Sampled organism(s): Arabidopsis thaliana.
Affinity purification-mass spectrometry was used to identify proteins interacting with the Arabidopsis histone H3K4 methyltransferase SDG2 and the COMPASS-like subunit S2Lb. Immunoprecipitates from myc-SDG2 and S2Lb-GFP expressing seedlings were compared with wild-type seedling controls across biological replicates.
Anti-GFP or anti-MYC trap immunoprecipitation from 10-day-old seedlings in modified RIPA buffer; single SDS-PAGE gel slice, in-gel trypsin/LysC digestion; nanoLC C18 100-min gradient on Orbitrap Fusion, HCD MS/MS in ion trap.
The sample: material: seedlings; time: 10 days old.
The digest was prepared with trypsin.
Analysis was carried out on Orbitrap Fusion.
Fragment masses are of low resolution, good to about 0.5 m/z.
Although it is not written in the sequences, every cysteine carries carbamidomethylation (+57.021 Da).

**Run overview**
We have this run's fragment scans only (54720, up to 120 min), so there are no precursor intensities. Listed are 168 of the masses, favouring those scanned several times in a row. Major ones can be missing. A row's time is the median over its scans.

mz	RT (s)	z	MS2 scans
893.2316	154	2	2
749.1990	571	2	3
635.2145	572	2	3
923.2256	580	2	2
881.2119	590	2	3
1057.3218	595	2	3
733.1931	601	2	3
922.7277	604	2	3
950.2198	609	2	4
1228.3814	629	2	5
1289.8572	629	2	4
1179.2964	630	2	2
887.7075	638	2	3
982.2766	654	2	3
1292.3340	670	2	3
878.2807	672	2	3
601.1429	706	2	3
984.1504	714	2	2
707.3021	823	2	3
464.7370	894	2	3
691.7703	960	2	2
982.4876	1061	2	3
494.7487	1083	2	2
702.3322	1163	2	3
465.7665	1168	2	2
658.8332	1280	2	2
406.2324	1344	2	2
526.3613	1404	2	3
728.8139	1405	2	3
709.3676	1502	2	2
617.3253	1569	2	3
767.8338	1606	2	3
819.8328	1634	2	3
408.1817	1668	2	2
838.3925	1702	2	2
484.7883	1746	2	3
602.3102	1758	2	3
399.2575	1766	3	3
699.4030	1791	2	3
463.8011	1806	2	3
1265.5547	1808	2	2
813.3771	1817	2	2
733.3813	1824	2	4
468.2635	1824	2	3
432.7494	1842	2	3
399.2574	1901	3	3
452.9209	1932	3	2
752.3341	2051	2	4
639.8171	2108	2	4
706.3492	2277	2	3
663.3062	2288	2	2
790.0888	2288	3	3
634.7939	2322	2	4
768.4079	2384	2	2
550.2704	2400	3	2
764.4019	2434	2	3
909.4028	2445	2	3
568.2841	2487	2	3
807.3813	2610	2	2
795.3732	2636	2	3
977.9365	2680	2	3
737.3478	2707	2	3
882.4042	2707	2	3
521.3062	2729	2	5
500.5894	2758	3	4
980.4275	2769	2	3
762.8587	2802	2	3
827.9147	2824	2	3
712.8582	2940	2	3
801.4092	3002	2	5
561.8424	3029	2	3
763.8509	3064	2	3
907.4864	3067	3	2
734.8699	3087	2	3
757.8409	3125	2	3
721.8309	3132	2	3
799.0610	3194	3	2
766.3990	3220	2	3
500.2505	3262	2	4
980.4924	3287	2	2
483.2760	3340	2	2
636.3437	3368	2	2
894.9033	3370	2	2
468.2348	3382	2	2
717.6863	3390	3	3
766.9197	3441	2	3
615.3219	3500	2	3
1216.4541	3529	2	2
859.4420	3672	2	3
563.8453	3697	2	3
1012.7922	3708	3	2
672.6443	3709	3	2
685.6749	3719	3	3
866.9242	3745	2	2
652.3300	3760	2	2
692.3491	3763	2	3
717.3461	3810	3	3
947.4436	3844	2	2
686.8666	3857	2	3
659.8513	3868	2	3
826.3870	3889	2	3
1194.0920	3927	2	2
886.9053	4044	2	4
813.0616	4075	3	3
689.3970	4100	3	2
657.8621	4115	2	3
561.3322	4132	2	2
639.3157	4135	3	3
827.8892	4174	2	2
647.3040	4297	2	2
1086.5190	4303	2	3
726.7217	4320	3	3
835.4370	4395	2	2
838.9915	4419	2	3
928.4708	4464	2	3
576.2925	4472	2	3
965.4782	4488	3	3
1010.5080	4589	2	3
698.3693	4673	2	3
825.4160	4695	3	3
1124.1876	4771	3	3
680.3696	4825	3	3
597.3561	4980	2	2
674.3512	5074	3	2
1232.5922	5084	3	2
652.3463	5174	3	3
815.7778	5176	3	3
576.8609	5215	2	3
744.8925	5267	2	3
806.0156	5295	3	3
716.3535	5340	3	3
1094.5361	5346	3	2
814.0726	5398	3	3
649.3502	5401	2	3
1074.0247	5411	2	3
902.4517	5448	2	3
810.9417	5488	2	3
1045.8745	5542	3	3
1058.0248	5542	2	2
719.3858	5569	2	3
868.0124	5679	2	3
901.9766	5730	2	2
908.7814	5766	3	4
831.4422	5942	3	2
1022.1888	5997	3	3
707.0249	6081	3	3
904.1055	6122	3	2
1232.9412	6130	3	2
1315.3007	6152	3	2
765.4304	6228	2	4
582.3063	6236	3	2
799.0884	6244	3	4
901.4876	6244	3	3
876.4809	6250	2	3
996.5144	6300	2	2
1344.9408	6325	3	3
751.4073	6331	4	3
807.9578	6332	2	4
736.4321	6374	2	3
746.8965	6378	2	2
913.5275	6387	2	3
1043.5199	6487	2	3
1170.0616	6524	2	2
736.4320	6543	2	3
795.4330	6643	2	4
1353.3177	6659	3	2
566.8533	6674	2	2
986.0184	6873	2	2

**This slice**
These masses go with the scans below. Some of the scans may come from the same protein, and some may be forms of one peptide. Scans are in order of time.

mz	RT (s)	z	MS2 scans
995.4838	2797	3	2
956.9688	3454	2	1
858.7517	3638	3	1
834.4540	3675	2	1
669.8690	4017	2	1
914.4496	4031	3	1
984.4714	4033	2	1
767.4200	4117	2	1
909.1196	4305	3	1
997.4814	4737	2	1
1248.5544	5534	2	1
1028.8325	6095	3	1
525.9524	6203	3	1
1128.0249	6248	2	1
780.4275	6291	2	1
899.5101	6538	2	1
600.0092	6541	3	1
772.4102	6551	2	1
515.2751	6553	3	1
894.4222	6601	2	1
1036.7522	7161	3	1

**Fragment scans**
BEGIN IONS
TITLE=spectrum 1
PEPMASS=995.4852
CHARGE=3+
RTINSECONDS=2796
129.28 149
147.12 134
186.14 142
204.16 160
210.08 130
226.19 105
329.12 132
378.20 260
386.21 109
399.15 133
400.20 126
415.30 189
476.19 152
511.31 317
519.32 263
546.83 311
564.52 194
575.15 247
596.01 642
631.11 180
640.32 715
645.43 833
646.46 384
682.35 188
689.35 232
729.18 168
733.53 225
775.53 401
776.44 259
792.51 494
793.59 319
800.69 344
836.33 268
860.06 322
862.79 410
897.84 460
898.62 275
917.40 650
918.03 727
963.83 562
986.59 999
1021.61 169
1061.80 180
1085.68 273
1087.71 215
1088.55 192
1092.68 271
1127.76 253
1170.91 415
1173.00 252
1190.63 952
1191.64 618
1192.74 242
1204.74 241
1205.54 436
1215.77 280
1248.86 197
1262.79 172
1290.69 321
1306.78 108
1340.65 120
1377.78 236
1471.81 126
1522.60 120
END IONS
Plausible peptides:
1. SRGNPQPVNAAGVESGSDAPTSLM(ox)PGLCAK (prob. 90%)
Source protein: Expressed protein (At2g44640, O80503)
Fragment ions:
y1-H2O: 129.28
y1: 147.12
b2-H2O: 226.19
y3: 378.20
b4: 415.30
b9++: 476.19
b10++: 511.31
b11++: 546.83
y11++: 596.01
b6: 640.32
y6: 645.43
y6 isotope: 646.46
y7: 792.51
y7 isotope: 793.59
b8: 836.33
b18++: 862.79
b19++: 897.84
b10: 1021.61
b11: 1092.68
b24++: 1170.91
y24++: 1173.00
y11: 1190.63
y11 isotope: 1191.64
b13: 1248.86
b14: 1377.78

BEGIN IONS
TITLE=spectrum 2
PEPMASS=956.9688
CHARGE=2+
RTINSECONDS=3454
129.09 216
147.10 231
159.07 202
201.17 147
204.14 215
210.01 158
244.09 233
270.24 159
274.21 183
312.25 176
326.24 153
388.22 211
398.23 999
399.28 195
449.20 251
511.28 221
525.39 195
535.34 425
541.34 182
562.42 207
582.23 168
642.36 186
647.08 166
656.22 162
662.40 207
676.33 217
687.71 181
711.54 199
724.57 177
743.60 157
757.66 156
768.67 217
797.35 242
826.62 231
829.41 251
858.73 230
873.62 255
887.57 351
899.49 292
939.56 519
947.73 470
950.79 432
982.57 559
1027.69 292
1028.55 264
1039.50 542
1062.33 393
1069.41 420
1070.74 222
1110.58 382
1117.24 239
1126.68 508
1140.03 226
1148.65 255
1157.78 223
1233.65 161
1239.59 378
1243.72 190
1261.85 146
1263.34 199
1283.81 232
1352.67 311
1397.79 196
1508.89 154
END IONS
Plausible peptides:
1. NSWQDGVVGTTCPIPPGK (prob. 98%)
Source protein: At4g22010 (SKS4, O65449)
Fragment ions:
y1-H2O: 129.09
y1: 147.10
imm W: 159.07
y2: 204.14
b3: 388.22
y4: 398.23
y4 isotope: 399.28
y5: 511.28
y7: 768.67
parent-H2O++: 947.73
y10: 1027.69
y11: 1126.68
y14: 1397.79
y15-NH3: 1508.89

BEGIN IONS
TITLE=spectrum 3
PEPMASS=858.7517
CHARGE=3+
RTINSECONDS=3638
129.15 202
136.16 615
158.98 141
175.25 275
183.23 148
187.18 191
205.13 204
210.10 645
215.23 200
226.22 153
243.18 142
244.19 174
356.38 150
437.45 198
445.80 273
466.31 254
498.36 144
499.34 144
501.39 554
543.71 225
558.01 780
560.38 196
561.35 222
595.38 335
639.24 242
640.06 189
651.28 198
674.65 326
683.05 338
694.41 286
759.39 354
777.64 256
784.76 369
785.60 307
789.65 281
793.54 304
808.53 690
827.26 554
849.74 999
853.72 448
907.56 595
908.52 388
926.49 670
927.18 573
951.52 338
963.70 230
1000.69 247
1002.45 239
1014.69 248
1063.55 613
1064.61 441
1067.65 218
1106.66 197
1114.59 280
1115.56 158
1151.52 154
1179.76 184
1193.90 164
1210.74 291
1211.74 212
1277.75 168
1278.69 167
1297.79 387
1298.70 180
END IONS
Plausible peptides:
1. M(ox)ARPGTENQLYSFGVVNVEYQR (prob. 99%)
Source protein: Expansin-like B1 (EXLB1, O23547)
Fragment ions:
imm Y: 136.16
y1: 175.25
b8++: 437.45
y3: 466.31
b9++ or a5: 501.39
b10++: 558.01
y4: 595.38
b11++: 639.24
b12++: 683.05
y5: 694.41
b7: 759.39
b14++: 784.76
y6: 808.53
y7: 907.56
y17-H2O++: 1014.69
y9: 1063.55
y9 isotope: 1064.61
b10: 1114.59
b10 isotope: 1115.56
y10: 1210.74
y10 isotope: 1211.74
b11: 1277.75
b11 isotope: 1278.69
y11: 1297.79
y11 isotope: 1298.70

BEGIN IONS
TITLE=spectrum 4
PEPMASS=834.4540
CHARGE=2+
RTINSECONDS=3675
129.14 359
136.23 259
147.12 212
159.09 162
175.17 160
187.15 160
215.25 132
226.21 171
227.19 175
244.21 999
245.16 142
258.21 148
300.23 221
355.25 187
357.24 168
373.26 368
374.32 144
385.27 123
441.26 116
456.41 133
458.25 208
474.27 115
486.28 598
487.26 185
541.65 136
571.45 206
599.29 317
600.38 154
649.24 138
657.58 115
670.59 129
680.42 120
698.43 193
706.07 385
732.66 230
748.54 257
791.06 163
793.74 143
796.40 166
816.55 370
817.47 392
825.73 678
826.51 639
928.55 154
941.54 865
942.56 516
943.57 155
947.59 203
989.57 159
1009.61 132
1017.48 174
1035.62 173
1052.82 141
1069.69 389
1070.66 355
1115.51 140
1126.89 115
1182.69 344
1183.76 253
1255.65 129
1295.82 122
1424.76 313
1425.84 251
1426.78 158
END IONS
Plausible peptides:
1. WADLIKPGSVDIEPK (prob. 99%)
Source protein: Photosystem I chlorophyll a/b-binding protein 6, chloroplastic (LHCA6, Q8LCQ4)
Fragment ions:
y1-H2O: 129.14
y1: 147.12
y2-H2O: 226.21
y2-NH3: 227.19
y2: 244.21
b2: 258.21
y3-H2O or b3-H2O: 355.25
y3: 373.26
b8++: 441.26
a4: 458.25
y4 or b4: 486.28
a5: 571.45
b5: 599.29
b5 isotope: 600.38
y13++: 706.07
parent-H2O++: 825.73
y9: 941.54
y9 isotope: 942.56
y10: 1069.69
y11: 1182.69
y11 isotope: 1183.76
y12: 1295.82
b13: 1424.76
b13 isotope: 1425.84

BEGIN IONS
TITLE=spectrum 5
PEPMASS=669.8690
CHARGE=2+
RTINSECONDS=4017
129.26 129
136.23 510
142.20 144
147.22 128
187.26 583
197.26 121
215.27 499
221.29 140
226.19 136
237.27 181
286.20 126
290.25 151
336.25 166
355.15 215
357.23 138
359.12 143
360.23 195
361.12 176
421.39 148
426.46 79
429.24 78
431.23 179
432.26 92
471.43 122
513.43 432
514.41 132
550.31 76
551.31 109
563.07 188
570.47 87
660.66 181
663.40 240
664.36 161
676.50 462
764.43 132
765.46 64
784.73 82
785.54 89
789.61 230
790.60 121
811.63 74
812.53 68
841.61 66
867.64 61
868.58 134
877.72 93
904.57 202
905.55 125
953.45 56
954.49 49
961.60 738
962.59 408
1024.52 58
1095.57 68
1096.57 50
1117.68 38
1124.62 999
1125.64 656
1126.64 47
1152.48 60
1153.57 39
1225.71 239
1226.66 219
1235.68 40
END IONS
Plausible peptides:
1. ITYGDIYPLGVK (prob. 99%)
Source protein: At4g22010 (SKS4, O65449)
Fragment ions:
y1-H2O: 129.26
imm Y: 136.23
y1: 147.22
a2: 187.26
b2-H2O: 197.26
b2: 215.27
y3-NH3: 286.20
b3-H2O: 360.23
y5: 513.43
y5 isotope: 514.41
b5: 550.31
y10++: 563.07
b6: 663.40
y6: 676.50
y7: 789.61
y7 isotope: 790.60
y8: 904.57
y9: 961.60
y9 isotope: 962.59
y10: 1124.62
y10 isotope: 1125.64
y11: 1225.71
y11 isotope: 1226.66

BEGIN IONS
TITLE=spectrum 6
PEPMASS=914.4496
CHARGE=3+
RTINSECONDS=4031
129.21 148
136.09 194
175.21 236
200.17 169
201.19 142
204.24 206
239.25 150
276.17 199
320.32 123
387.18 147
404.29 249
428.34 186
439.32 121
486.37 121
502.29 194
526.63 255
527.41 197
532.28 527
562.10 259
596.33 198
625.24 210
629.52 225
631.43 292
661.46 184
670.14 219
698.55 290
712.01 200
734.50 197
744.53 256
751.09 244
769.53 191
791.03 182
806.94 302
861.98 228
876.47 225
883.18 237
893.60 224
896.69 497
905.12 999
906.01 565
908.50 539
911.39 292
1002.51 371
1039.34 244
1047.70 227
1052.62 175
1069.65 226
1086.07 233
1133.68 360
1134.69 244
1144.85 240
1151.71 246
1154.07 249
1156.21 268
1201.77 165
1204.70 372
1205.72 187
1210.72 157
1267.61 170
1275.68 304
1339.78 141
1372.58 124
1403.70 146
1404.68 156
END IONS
Plausible peptides:
1. RM(ox)VVSTYQAASGAGAAAMEELVQQTR (prob. 99%)
Source protein: aspartate-semialdehyde dehydrogenase (Q9LQU9)
Fragment ions:
a1: 129.21
imm Y: 136.09
y1: 175.21
y2 or a2: 276.17
y3: 404.29
b4: 502.29
y4: 532.28
y5: 631.43
b13++: 670.14
b14++: 698.55
y6: 744.53
b16++: 769.53
parent-H2O+++: 908.50
y8: 1002.51
b9: 1052.62
y9: 1133.68
y9 isotope: 1134.69
y10: 1204.70
y10 isotope: 1205.72
b11 or y24-H2O++: 1210.72
b12: 1267.61
y11: 1275.68
y13: 1403.70
y13 isotope: 1404.68

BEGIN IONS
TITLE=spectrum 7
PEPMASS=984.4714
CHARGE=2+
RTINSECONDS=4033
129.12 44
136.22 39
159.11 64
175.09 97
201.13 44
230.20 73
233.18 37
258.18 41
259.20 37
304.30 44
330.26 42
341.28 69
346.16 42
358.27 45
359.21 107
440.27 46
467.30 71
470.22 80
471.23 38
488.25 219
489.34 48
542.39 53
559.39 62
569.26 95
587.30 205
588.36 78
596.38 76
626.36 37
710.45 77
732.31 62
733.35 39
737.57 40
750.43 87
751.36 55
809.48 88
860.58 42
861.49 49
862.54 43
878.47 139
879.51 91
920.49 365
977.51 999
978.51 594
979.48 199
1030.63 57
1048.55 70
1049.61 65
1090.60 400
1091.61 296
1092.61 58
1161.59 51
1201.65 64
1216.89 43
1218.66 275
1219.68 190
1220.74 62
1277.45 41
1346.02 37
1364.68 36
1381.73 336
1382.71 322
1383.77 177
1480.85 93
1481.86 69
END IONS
Plausible peptides:
1. TGAEEVYQLGPLNEYER (prob. 99%)
Source protein: Malate dehydrogenase 2, peroxisomal (PMDH2, Q9ZP05)
Fragment ions:
imm Y: 136.22
b2: 159.11
y1: 175.09
b3: 230.20
y2: 304.30
b4-H2O: 341.28
b4: 359.21
y3: 467.30
b5-H2O: 470.22
b5: 488.25
a6: 559.39
b6-H2O: 569.26
b6: 587.30
b6 isotope: 588.36
y4: 596.38
y5: 710.45
b7-H2O: 732.31
b7: 750.43
b7 isotope: 751.36
b8: 878.47
b8 isotope: 879.51
y7: 920.49
y8: 977.51
y8 isotope: 978.51
b10-H2O: 1030.63
b10: 1048.55
y9: 1090.60
y9 isotope: 1091.61
y10-NH3: 1201.65
y10: 1218.66
y10 isotope: 1219.68
y11-NH3: 1364.68
y11: 1381.73
y11 isotope: 1382.71
y12: 1480.85
y12 isotope: 1481.86

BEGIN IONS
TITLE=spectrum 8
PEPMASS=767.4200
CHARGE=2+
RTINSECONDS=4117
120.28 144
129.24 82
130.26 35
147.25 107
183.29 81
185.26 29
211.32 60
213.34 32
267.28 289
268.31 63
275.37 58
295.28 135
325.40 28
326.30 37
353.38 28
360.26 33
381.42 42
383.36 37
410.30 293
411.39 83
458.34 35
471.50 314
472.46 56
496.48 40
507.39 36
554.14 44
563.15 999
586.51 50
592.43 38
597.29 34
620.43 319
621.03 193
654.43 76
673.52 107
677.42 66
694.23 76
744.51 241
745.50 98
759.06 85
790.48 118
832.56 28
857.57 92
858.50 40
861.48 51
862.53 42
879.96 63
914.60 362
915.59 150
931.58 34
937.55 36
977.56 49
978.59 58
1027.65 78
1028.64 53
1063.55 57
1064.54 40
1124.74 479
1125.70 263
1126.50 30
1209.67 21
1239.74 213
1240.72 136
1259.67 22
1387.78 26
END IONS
Plausible peptides:
1. FFDPLGLASDPVKK (prob. 99%)
Source protein: Chlorophyll a-b binding protein CP29.2, chloroplastic (LHCB4.2, Q9XF88)
Fragment ions:
y1-H2O: 129.24
y1: 147.25
a2: 267.28
y2: 275.37
b2: 295.28
b3: 410.30
b3 isotope: 411.39
y4: 471.50
y4 isotope: 472.46
b4: 507.39
y11++: 563.15
y5: 586.51
a5: 592.43
b5: 620.43
y6: 673.52
b6: 677.42
y7: 744.51
y7 isotope: 745.50
b7: 790.48
y8: 857.57
y8 isotope: 858.50
b8: 861.48
y9: 914.60
y9 isotope: 915.59
b9-NH3: 931.58
y10: 1027.65
y10 isotope: 1028.64
b10: 1063.55
b10 isotope: 1064.54
y11: 1124.74
y11 isotope: 1125.70
y12: 1239.74
y12 isotope: 1240.72
b12: 1259.67
b13: 1387.78

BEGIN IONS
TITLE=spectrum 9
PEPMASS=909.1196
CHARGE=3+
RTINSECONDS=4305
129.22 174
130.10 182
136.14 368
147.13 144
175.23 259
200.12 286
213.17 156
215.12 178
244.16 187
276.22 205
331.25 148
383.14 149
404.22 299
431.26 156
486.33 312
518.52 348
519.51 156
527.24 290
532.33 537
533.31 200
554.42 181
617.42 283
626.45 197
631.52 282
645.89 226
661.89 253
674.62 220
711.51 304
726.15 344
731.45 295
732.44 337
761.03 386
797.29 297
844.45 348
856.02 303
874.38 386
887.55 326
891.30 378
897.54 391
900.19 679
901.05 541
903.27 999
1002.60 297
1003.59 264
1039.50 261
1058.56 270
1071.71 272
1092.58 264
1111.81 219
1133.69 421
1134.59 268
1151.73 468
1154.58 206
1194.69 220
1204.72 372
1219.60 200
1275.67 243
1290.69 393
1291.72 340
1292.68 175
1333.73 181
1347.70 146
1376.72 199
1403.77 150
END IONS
Relative to scan 6, this peptide measures about 15.99 Da lighter. The peaks in common include that scan's y3, y4, y5, y8, y9, y10, y11 and y13. Moved by the same mass, divided by the ion's charge: scan 6's b4 to 486.33, b13++ to 661.89.
Plausible peptides:
1. RMVVSTYQAASGAGAAAMEELVQQTR (prob. 99%)
Source protein: aspartate-semialdehyde dehydrogenase (Q9LQU9)
Fragment ions:
a1: 129.22
imm Y: 136.14
y1: 175.23
y2: 276.22
y3: 404.22
b4: 486.33
y4: 532.33
y4 isotope: 533.31
b10++: 554.42
b12++: 626.45
y5: 631.52
b13++: 661.89
b15++: 726.15
b17++: 797.29
parent-H2O+++: 903.27
y8: 1002.60
y22-H2O++: 1111.81
y9: 1133.69
y9 isotope: 1134.59
b11: 1194.69
y10: 1204.72
y24++: 1219.60
y11: 1275.67
y13: 1403.77

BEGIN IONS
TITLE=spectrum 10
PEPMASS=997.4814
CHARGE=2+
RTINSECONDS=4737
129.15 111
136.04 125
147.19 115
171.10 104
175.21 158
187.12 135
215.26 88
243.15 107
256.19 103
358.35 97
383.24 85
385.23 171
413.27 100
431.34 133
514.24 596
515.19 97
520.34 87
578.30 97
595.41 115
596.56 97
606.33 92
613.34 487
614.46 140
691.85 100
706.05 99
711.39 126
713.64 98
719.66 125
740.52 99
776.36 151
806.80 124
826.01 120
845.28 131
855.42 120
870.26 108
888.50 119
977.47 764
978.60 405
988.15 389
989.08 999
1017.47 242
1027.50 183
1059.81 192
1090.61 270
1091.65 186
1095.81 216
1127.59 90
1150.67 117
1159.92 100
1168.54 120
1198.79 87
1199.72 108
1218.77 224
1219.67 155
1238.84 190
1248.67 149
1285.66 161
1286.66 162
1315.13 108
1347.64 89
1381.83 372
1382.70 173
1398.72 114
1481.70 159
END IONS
Against scan 7, the neutral mass is about 26.02 Da heavier. The peaks in common include that scan's y1, y8, y9, y10 and y11. Shifted by that mass: scan 7's b3 to 256.19, b4 to 385.23, b5 to 514.24, b6 to 613.34, b7 to 776.36.
Plausible peptides:
1. (+26)-TGAEEVYQLGPLNEYER (prob. 90%)
Source protein: Malate dehydrogenase 2, peroxisomal (PMDH2, Q9ZP05)
Fragment ions:
imm Y: 136.04
y1: 175.21
b3: 256.19
b4: 385.23
b5: 514.24
b5 isotope: 515.19
y4-H2O: 578.30
b6-H2O: 595.41
b6: 613.34
b6 isotope: 614.46
b7: 776.36
y14++: 870.26
y8: 977.47
y8 isotope: 978.60
parent-H2O++: 988.15
b9: 1017.47
y9: 1090.61
y9 isotope: 1091.65
y10: 1218.77
y10 isotope: 1219.67
y11: 1381.83
y11 isotope: 1382.70
b13: 1398.72

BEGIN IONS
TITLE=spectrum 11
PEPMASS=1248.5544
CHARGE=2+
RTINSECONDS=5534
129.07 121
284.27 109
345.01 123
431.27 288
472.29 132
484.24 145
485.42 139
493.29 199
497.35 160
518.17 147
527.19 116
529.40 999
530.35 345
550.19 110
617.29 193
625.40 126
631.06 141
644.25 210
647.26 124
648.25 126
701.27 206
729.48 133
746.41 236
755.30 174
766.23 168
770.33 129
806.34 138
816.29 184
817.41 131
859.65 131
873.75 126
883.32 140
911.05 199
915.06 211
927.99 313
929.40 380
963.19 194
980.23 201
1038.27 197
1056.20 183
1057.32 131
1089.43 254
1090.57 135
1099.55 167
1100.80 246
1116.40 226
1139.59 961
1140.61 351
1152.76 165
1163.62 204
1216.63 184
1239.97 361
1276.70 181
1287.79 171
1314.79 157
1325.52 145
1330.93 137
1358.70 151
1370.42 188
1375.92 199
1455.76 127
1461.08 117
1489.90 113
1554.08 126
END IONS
Plausible peptides:
1. DGEEVSFYEDGEPILDGDPGDLK (prob. 99%)
Source protein: DnaJ protein ERDJ3B (ERDJ3B, Q9LZK5)
Fragment ions:
y1-H2O: 129.07
b3-H2O: 284.27
b4: 431.27
y5: 529.40
b6: 617.29
y6: 644.25
y7: 701.27
b7-H2O: 746.41
y8: 816.29
y9: 929.40
b9-H2O: 1038.27
b9: 1056.20
b9 isotope: 1057.32
y11: 1139.59
y11 isotope: 1140.61
parent-H2O++: 1239.97
y13: 1325.52

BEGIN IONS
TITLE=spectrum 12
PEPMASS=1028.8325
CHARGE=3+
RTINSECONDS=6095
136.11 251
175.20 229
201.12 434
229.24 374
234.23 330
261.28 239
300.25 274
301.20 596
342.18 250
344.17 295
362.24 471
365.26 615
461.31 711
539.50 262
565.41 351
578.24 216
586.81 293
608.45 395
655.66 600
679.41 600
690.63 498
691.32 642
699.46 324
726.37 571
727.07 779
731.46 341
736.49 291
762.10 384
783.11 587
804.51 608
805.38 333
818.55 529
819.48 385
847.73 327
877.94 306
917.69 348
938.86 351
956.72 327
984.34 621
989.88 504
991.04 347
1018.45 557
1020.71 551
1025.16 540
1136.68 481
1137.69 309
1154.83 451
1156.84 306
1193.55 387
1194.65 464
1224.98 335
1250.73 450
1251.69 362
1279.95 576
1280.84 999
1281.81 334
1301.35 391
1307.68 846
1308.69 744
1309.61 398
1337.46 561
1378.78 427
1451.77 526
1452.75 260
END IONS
Plausible peptides:
1. KDYDVEYDPLAAAIAAAGGGGDGDIAFVQSK (prob. 99%)
Source protein: PLASTID TRANSCRIPTIONALLY ACTIVE protein 6, chloroplastic (PTAC6, Q9XI19)
Fragment ions:
imm Y: 136.11
y2: 234.23
y3-H2O: 344.17
y3: 362.24
y4: 461.31
y5: 608.45
y6: 679.41
b13++: 726.37
b14++: 783.11
b15++: 818.55
y11: 1136.68
y11 isotope: 1137.69
y12: 1193.55
y13: 1250.73
y13 isotope: 1251.69
y14: 1307.68
y14 isotope: 1308.69
y15: 1378.78
b13: 1451.77
b13 isotope: 1452.75

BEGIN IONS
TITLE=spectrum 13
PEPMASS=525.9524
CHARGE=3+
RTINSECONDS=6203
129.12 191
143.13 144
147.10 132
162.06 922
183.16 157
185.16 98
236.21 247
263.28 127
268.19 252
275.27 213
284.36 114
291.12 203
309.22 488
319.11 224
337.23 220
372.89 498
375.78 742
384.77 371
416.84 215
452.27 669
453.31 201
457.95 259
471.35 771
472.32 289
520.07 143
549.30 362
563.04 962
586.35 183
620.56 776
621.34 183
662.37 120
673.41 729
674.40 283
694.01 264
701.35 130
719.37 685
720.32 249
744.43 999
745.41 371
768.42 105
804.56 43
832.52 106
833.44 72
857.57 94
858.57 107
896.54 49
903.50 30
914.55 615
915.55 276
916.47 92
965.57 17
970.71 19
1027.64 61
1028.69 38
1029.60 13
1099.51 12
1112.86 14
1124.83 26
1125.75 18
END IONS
Compared with scan 8, the neutral mass is about 42.01 Da heavier. Shared peaks include scan 8's y5, y6, y7, y8, y9, y10, y11 and y11++. Moved by the same mass: scan 8's b4 to 549.30, b5 to 662.37, b6 to 719.37, b7 to 832.52, b8 to 903.50.
Plausible peptides:
1. (ac)-FFDPLGLASDPVKK (prob. 90%)
Source protein: Chlorophyll a-b binding protein CP29.2, chloroplastic (LHCB4.2, Q9XF88)
Fragment ions:
y1-H2O: 129.12
y1: 147.10
a1: 162.06
y4++: 236.21
y2: 275.27
a2: 309.22
b2-H2O: 319.11
b2 or y6++: 337.23
y7++: 372.89
y11+++: 375.78
b7++: 416.84
b8++ or b3: 452.27
y9++: 457.95
y4: 471.35
y4 isotope: 472.32
parent-H2O+++: 520.07
b4: 549.30
y11++: 563.04
y5: 586.35
y12++: 620.56
b5: 662.37
y6: 673.41
y6 isotope: 674.40
y13++: 694.01
b6-H2O: 701.35
b6: 719.37
b6 isotope: 720.32
y7: 744.43
y7 isotope: 745.41
b7: 832.52
b7 isotope: 833.44
y8: 857.57
y9-H2O: 896.54
b8: 903.50
y9: 914.55
y9 isotope: 915.55
y10: 1027.64
y10 isotope: 1028.69
y11: 1124.83
y11 isotope: 1125.75

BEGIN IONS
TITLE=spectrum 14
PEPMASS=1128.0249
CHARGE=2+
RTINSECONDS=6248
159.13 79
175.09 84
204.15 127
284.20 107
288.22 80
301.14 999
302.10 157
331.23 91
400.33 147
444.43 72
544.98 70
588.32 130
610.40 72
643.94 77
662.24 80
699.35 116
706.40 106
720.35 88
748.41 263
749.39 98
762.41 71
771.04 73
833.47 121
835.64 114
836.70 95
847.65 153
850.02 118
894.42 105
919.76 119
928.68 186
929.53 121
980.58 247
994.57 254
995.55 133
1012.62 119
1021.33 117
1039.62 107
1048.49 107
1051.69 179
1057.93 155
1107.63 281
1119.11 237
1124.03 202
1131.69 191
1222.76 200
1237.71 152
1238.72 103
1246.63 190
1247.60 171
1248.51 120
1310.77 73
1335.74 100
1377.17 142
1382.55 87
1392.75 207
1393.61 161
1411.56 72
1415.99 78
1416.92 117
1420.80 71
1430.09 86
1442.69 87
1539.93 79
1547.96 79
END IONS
Plausible peptides:
1. DVSQDGNFGLDIFVCGDQIR (prob. 99%)
Source protein: aspartate-semialdehyde dehydrogenase (Q9LQU9)
Fragment ions:
y1: 175.09
b3-H2O: 284.20
y2: 288.22
y5: 588.32
b7-NH3: 699.35
y6: 748.41
y6 isotope: 749.39
y8: 994.57
y8 isotope: 995.55
y18++: 1021.33
y9: 1107.63
parent-H2O++: 1119.11
y10: 1222.76
y11: 1335.74
y12: 1392.75
y12 isotope: 1393.61
y13: 1539.93

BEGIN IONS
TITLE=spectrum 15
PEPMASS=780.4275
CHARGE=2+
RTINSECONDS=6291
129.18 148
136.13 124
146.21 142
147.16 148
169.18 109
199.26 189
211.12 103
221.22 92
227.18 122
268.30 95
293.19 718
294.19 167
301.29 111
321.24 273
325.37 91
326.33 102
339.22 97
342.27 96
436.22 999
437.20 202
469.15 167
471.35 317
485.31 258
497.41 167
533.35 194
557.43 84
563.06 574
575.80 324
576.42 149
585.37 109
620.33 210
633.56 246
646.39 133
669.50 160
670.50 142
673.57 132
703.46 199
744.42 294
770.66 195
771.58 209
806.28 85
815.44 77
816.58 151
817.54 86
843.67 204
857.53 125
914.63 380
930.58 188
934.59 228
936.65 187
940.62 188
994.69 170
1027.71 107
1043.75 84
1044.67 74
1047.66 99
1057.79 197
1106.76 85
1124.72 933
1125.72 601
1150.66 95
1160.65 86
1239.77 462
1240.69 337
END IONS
Relative to scan 8, the neutral mass is about 26.02 Da heavier. Recurring here: that scan's y6, y7, y8, y9, y10, y11, y11++ and y12. Shifted by that mass: that scan's b2 to 321.24, b3 to 436.22, b4 to 533.35, b5 to 646.39, b6 to 703.46.
Plausible peptides:
1. (+26)-FFDPLGLASDPVKK (prob. 85%)
Source protein: Chlorophyll a-b binding protein CP29.2, chloroplastic (LHCB4.2, Q9XF88)
Fragment ions:
y1-H2O: 129.18
a1: 146.21
y1: 147.16
a2: 293.19
b2: 321.24
b3: 436.22
b3 isotope: 437.20
y4: 471.35
b4: 533.35
y11++: 563.06
b5: 646.39
y6: 673.57
b6: 703.46
y7: 744.42
parent-H2O++: 771.58
b7: 816.58
b7 isotope: 817.54
y8: 857.53
y9: 914.63
y10: 1027.71
y11-H2O: 1106.76
y11: 1124.72
y11 isotope: 1125.72
y12: 1239.77
y12 isotope: 1240.69

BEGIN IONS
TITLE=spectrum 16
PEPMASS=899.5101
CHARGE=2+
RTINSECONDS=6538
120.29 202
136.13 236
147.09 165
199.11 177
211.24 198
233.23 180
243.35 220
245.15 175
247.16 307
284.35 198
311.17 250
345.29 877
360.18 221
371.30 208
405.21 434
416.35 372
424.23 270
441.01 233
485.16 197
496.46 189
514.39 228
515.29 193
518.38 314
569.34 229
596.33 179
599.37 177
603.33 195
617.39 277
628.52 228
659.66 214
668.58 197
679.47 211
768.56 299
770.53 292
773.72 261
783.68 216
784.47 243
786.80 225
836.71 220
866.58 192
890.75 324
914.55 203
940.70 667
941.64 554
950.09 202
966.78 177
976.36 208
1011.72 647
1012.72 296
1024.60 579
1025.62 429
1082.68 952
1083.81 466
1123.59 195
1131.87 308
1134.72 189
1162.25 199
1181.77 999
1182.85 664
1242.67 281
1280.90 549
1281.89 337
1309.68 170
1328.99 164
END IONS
Plausible peptides:
1. SAMDIVVAAGLLQLAPTK (prob. 99%)
Source protein: Peroxisomal membrane protein 11D (PEX11D, O80845)
Fragment ions:
y1: 147.09
y3: 345.29
b4: 405.21
y4: 416.35
b5: 518.38
b6-H2O: 599.37
b6: 617.39
y7: 770.53
y8-NH3: 866.58
parent-H2O++: 890.75
y9: 940.70
y10: 1011.72
y10 isotope: 1012.72
y11: 1082.68
y11 isotope: 1083.81
y12: 1181.77
y12 isotope: 1182.85
y13: 1280.90
y13 isotope: 1281.89

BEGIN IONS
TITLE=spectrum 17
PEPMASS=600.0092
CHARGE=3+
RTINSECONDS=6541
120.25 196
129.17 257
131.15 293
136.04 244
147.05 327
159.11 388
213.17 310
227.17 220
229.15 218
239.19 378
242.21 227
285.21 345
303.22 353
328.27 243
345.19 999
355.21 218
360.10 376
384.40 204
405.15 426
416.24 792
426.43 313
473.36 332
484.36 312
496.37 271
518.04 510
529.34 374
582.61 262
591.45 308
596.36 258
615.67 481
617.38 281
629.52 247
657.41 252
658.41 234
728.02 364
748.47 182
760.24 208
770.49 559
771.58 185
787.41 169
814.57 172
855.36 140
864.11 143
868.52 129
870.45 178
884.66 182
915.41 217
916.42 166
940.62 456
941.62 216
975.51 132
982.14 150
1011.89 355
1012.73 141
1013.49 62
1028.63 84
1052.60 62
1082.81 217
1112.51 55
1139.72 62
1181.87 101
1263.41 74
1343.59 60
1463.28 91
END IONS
Same neutral mass as scan 16, in a different charge state and at about the same time. Shared peaks include that scan's b6, y1, y3, y4, y7, y9, y11 and y12.
Plausible peptides:
1. SAMDIVVAAGLLQLAPTK (prob. 99%)
Source protein: Peroxisomal membrane protein 11D (PEX11D, O80845)
Fragment ions:
y1-H2O: 129.17
a2: 131.15
y1: 147.05
b2: 159.11
y3-NH3: 328.27
y3: 345.19
b4: 405.15
y4: 416.24
y5: 529.34
y12-H2O++: 582.61
y12++: 591.45
b6: 617.38
y6: 657.41
y7: 770.49
y7 isotope: 771.58
b8: 787.41
b10: 915.41
y9: 940.62
y9 isotope: 941.62
b11: 1028.63
y11: 1082.81
y12: 1181.87

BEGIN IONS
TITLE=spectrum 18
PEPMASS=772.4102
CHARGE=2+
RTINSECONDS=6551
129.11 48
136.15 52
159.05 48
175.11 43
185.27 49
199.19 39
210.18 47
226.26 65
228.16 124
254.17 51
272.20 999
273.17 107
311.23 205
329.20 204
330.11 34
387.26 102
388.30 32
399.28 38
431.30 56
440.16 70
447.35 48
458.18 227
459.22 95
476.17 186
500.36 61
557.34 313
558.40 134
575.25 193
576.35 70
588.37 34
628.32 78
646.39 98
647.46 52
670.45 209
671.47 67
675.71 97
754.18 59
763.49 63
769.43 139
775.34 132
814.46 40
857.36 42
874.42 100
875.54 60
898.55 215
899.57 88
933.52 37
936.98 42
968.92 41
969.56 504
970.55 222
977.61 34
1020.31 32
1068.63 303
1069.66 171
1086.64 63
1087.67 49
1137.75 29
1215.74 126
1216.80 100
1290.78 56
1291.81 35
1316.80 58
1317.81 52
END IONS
Plausible peptides:
1. (ac)-ANTFVAEVLGLDPR (prob. 85%)
Source protein: Malate dehydrogenase 2, peroxisomal (PMDH2, Q9ZP05)
Fragment ions:
y1: 175.11
b2-H2O: 210.18
b2: 228.16
y2-H2O: 254.17
y2: 272.20
b3-H2O: 311.23
b3: 329.20
y3: 387.26
y3 isotope: 388.30
b4-H2O: 458.18
b4: 476.17
y4: 500.36
y5: 557.34
y5 isotope: 558.40
b5: 575.25
b5 isotope: 576.35
b6-H2O: 628.32
b6: 646.39
b6 isotope: 647.46
y6: 670.45
y6 isotope: 671.47
parent-H2O++: 763.49
y7: 769.43
b7: 775.34
b8-NH3: 857.36
b8: 874.42
b8 isotope: 875.54
y8: 898.55
y8 isotope: 899.57
y9: 969.56
y10: 1068.63
y10 isotope: 1069.66
y11: 1215.74
y11 isotope: 1216.80
y12: 1316.80
y12 isotope: 1317.81

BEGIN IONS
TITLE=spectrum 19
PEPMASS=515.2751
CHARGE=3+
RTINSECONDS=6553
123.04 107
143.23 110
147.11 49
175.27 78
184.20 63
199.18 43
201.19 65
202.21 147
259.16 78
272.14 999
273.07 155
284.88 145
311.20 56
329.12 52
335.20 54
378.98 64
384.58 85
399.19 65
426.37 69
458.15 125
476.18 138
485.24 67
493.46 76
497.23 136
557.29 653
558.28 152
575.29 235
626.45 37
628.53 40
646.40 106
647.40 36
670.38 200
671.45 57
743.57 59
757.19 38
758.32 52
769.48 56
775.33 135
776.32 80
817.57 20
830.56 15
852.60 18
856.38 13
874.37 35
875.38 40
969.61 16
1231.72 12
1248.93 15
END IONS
The same neutral mass as scan 18, at another charge and at about the same time. Recurring here: scan 18's b7, b8, y1, y2, y5, y6, y7 and y9.
Plausible peptides:
1. (ac)-ANTFVAEVLGLDPR (prob. 85%)
Source protein: Malate dehydrogenase 2, peroxisomal (PMDH2, Q9ZP05)
Fragment ions:
y1: 175.27
y2: 272.14
b3-H2O: 311.20
b3: 329.12
b4-H2O: 458.15
b4: 476.18
y5: 557.29
b5: 575.29
b6: 646.40
b6 isotope: 647.40
y6: 670.38
y6 isotope: 671.45
b7-NH3: 758.32
y7: 769.48
b7: 775.33
b7 isotope: 776.32
b8-H2O: 856.38
b8: 874.37
y9: 969.61

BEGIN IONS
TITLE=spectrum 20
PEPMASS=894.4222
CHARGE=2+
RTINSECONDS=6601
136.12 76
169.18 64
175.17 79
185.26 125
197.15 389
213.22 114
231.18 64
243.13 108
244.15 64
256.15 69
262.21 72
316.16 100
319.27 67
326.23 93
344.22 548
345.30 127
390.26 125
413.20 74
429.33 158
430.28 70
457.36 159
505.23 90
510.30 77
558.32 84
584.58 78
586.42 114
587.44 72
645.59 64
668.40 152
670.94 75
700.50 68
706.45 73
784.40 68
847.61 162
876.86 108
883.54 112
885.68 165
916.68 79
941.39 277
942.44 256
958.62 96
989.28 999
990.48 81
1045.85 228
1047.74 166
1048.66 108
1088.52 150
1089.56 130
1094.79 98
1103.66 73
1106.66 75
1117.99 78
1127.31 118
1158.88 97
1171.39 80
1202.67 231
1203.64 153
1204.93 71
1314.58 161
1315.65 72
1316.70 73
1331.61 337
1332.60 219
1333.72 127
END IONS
Plausible peptides:
1. (+26)-LGFIENFSWYDAGSR (prob. 90%)
Source protein: Photosystem I chlorophyll a/b-binding protein 6, chloroplastic (LHCA6, Q8LCQ4)
Fragment ions:
imm Y: 136.12
a2: 169.18
y1: 175.17
b2: 197.15
y2: 262.21
a3: 316.16
y3: 319.27
b3-H2O: 326.23
b3: 344.22
y4: 390.26
a4: 429.33
b4: 457.36
y5: 505.23
a5: 558.32
b5: 586.42
y6: 668.40
b6: 700.50
b7: 847.61
parent-H2O++: 885.68
y8: 941.39
y9: 1088.52
y9 isotope: 1089.56
b9-NH3: 1103.66
y10: 1202.67
y10 isotope: 1203.64
y11-NH3: 1314.58
y11-NH3 isotope: 1315.65
y11: 1331.61
y11 isotope: 1332.60

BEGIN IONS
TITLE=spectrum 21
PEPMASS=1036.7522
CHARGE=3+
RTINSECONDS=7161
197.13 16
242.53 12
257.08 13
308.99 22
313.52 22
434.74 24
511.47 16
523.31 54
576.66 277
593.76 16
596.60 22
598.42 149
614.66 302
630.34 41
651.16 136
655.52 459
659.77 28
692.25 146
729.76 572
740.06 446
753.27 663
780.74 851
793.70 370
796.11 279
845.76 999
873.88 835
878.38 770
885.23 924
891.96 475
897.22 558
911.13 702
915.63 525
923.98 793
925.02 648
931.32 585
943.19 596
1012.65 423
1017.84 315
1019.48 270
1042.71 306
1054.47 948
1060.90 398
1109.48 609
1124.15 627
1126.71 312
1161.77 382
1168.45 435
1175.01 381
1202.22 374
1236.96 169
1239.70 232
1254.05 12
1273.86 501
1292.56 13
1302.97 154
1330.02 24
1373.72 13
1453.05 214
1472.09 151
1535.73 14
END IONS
Plausible peptides: unassigned

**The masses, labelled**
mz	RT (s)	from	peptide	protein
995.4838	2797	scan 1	SRGNPQPVNAAGVESGSDAPTSLM(ox)PGLCAK	Expressed protein (O80503)
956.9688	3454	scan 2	NSWQDGVVGTTCPIPPGK	SKS4
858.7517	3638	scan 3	M(ox)ARPGTENQLYSFGVVNVEYQR	EXLB1
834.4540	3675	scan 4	WADLIKPGSVDIEPK	LHCA6
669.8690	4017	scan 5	ITYGDIYPLGVK	SKS4
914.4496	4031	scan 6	RM(ox)VVSTYQAASGAGAAAMEELVQQTR	aspartate-semialdehyde dehydrogenase (Q9LQU9)
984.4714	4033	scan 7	TGAEEVYQLGPLNEYER	PMDH2
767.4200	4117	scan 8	FFDPLGLASDPVKK	LHCB4.2
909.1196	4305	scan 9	RMVVSTYQAASGAGAAAMEELVQQTR	aspartate-semialdehyde dehydrogenase (Q9LQU9)
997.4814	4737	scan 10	(+26)-TGAEEVYQLGPLNEYER	PMDH2
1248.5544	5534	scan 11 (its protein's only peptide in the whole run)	DGEEVSFYEDGEPILDGDPGDLK	ERDJ3B (rests on one peptide)
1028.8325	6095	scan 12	KDYDVEYDPLAAAIAAAGGGGDGDIAFVQSK	PTAC6
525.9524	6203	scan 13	(ac)-FFDPLGLASDPVKK	LHCB4.2
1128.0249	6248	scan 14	DVSQDGNFGLDIFVCGDQIR	aspartate-semialdehyde dehydrogenase (Q9LQU9)
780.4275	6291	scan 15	(+26)-FFDPLGLASDPVKK	LHCB4.2
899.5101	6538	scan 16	SAMDIVVAAGLLQLAPTK	PEX11D
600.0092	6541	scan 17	SAMDIVVAAGLLQLAPTK	PEX11D
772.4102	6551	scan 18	(ac)-ANTFVAEVLGLDPR	PMDH2
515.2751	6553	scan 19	(ac)-ANTFVAEVLGLDPR	PMDH2
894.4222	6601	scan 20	(+26)-LGFIENFSWYDAGSR	LHCA6
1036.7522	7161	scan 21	unknown	-

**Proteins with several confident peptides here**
- Scans 2 and 5: 2 peptides of At4g22010 (SKS4, O65449). These scans cover residues 32-43 and 90-107 of its 541 residues.
- Scans 4 and 20: 2 peptides of Photosystem I chlorophyll a/b-binding protein 6, chloroplastic (LHCA6, Q8LCQ4). These scans cover residues 130-144 and 169-183 of its 270 residues.
- Scans 6, 9 and 14: 2 peptides of aspartate-semialdehyde dehydrogenase (Q9LQU9). These scans cover residues 513-538 and 696-715 of its 730 residues.
- Scans 7, 10, 18 and 19: 2 peptides of Malate dehydrogenase 2, peroxisomal (PMDH2, Q9ZP05). These scans cover residues 195-208 and 315-331 of its 354 residues.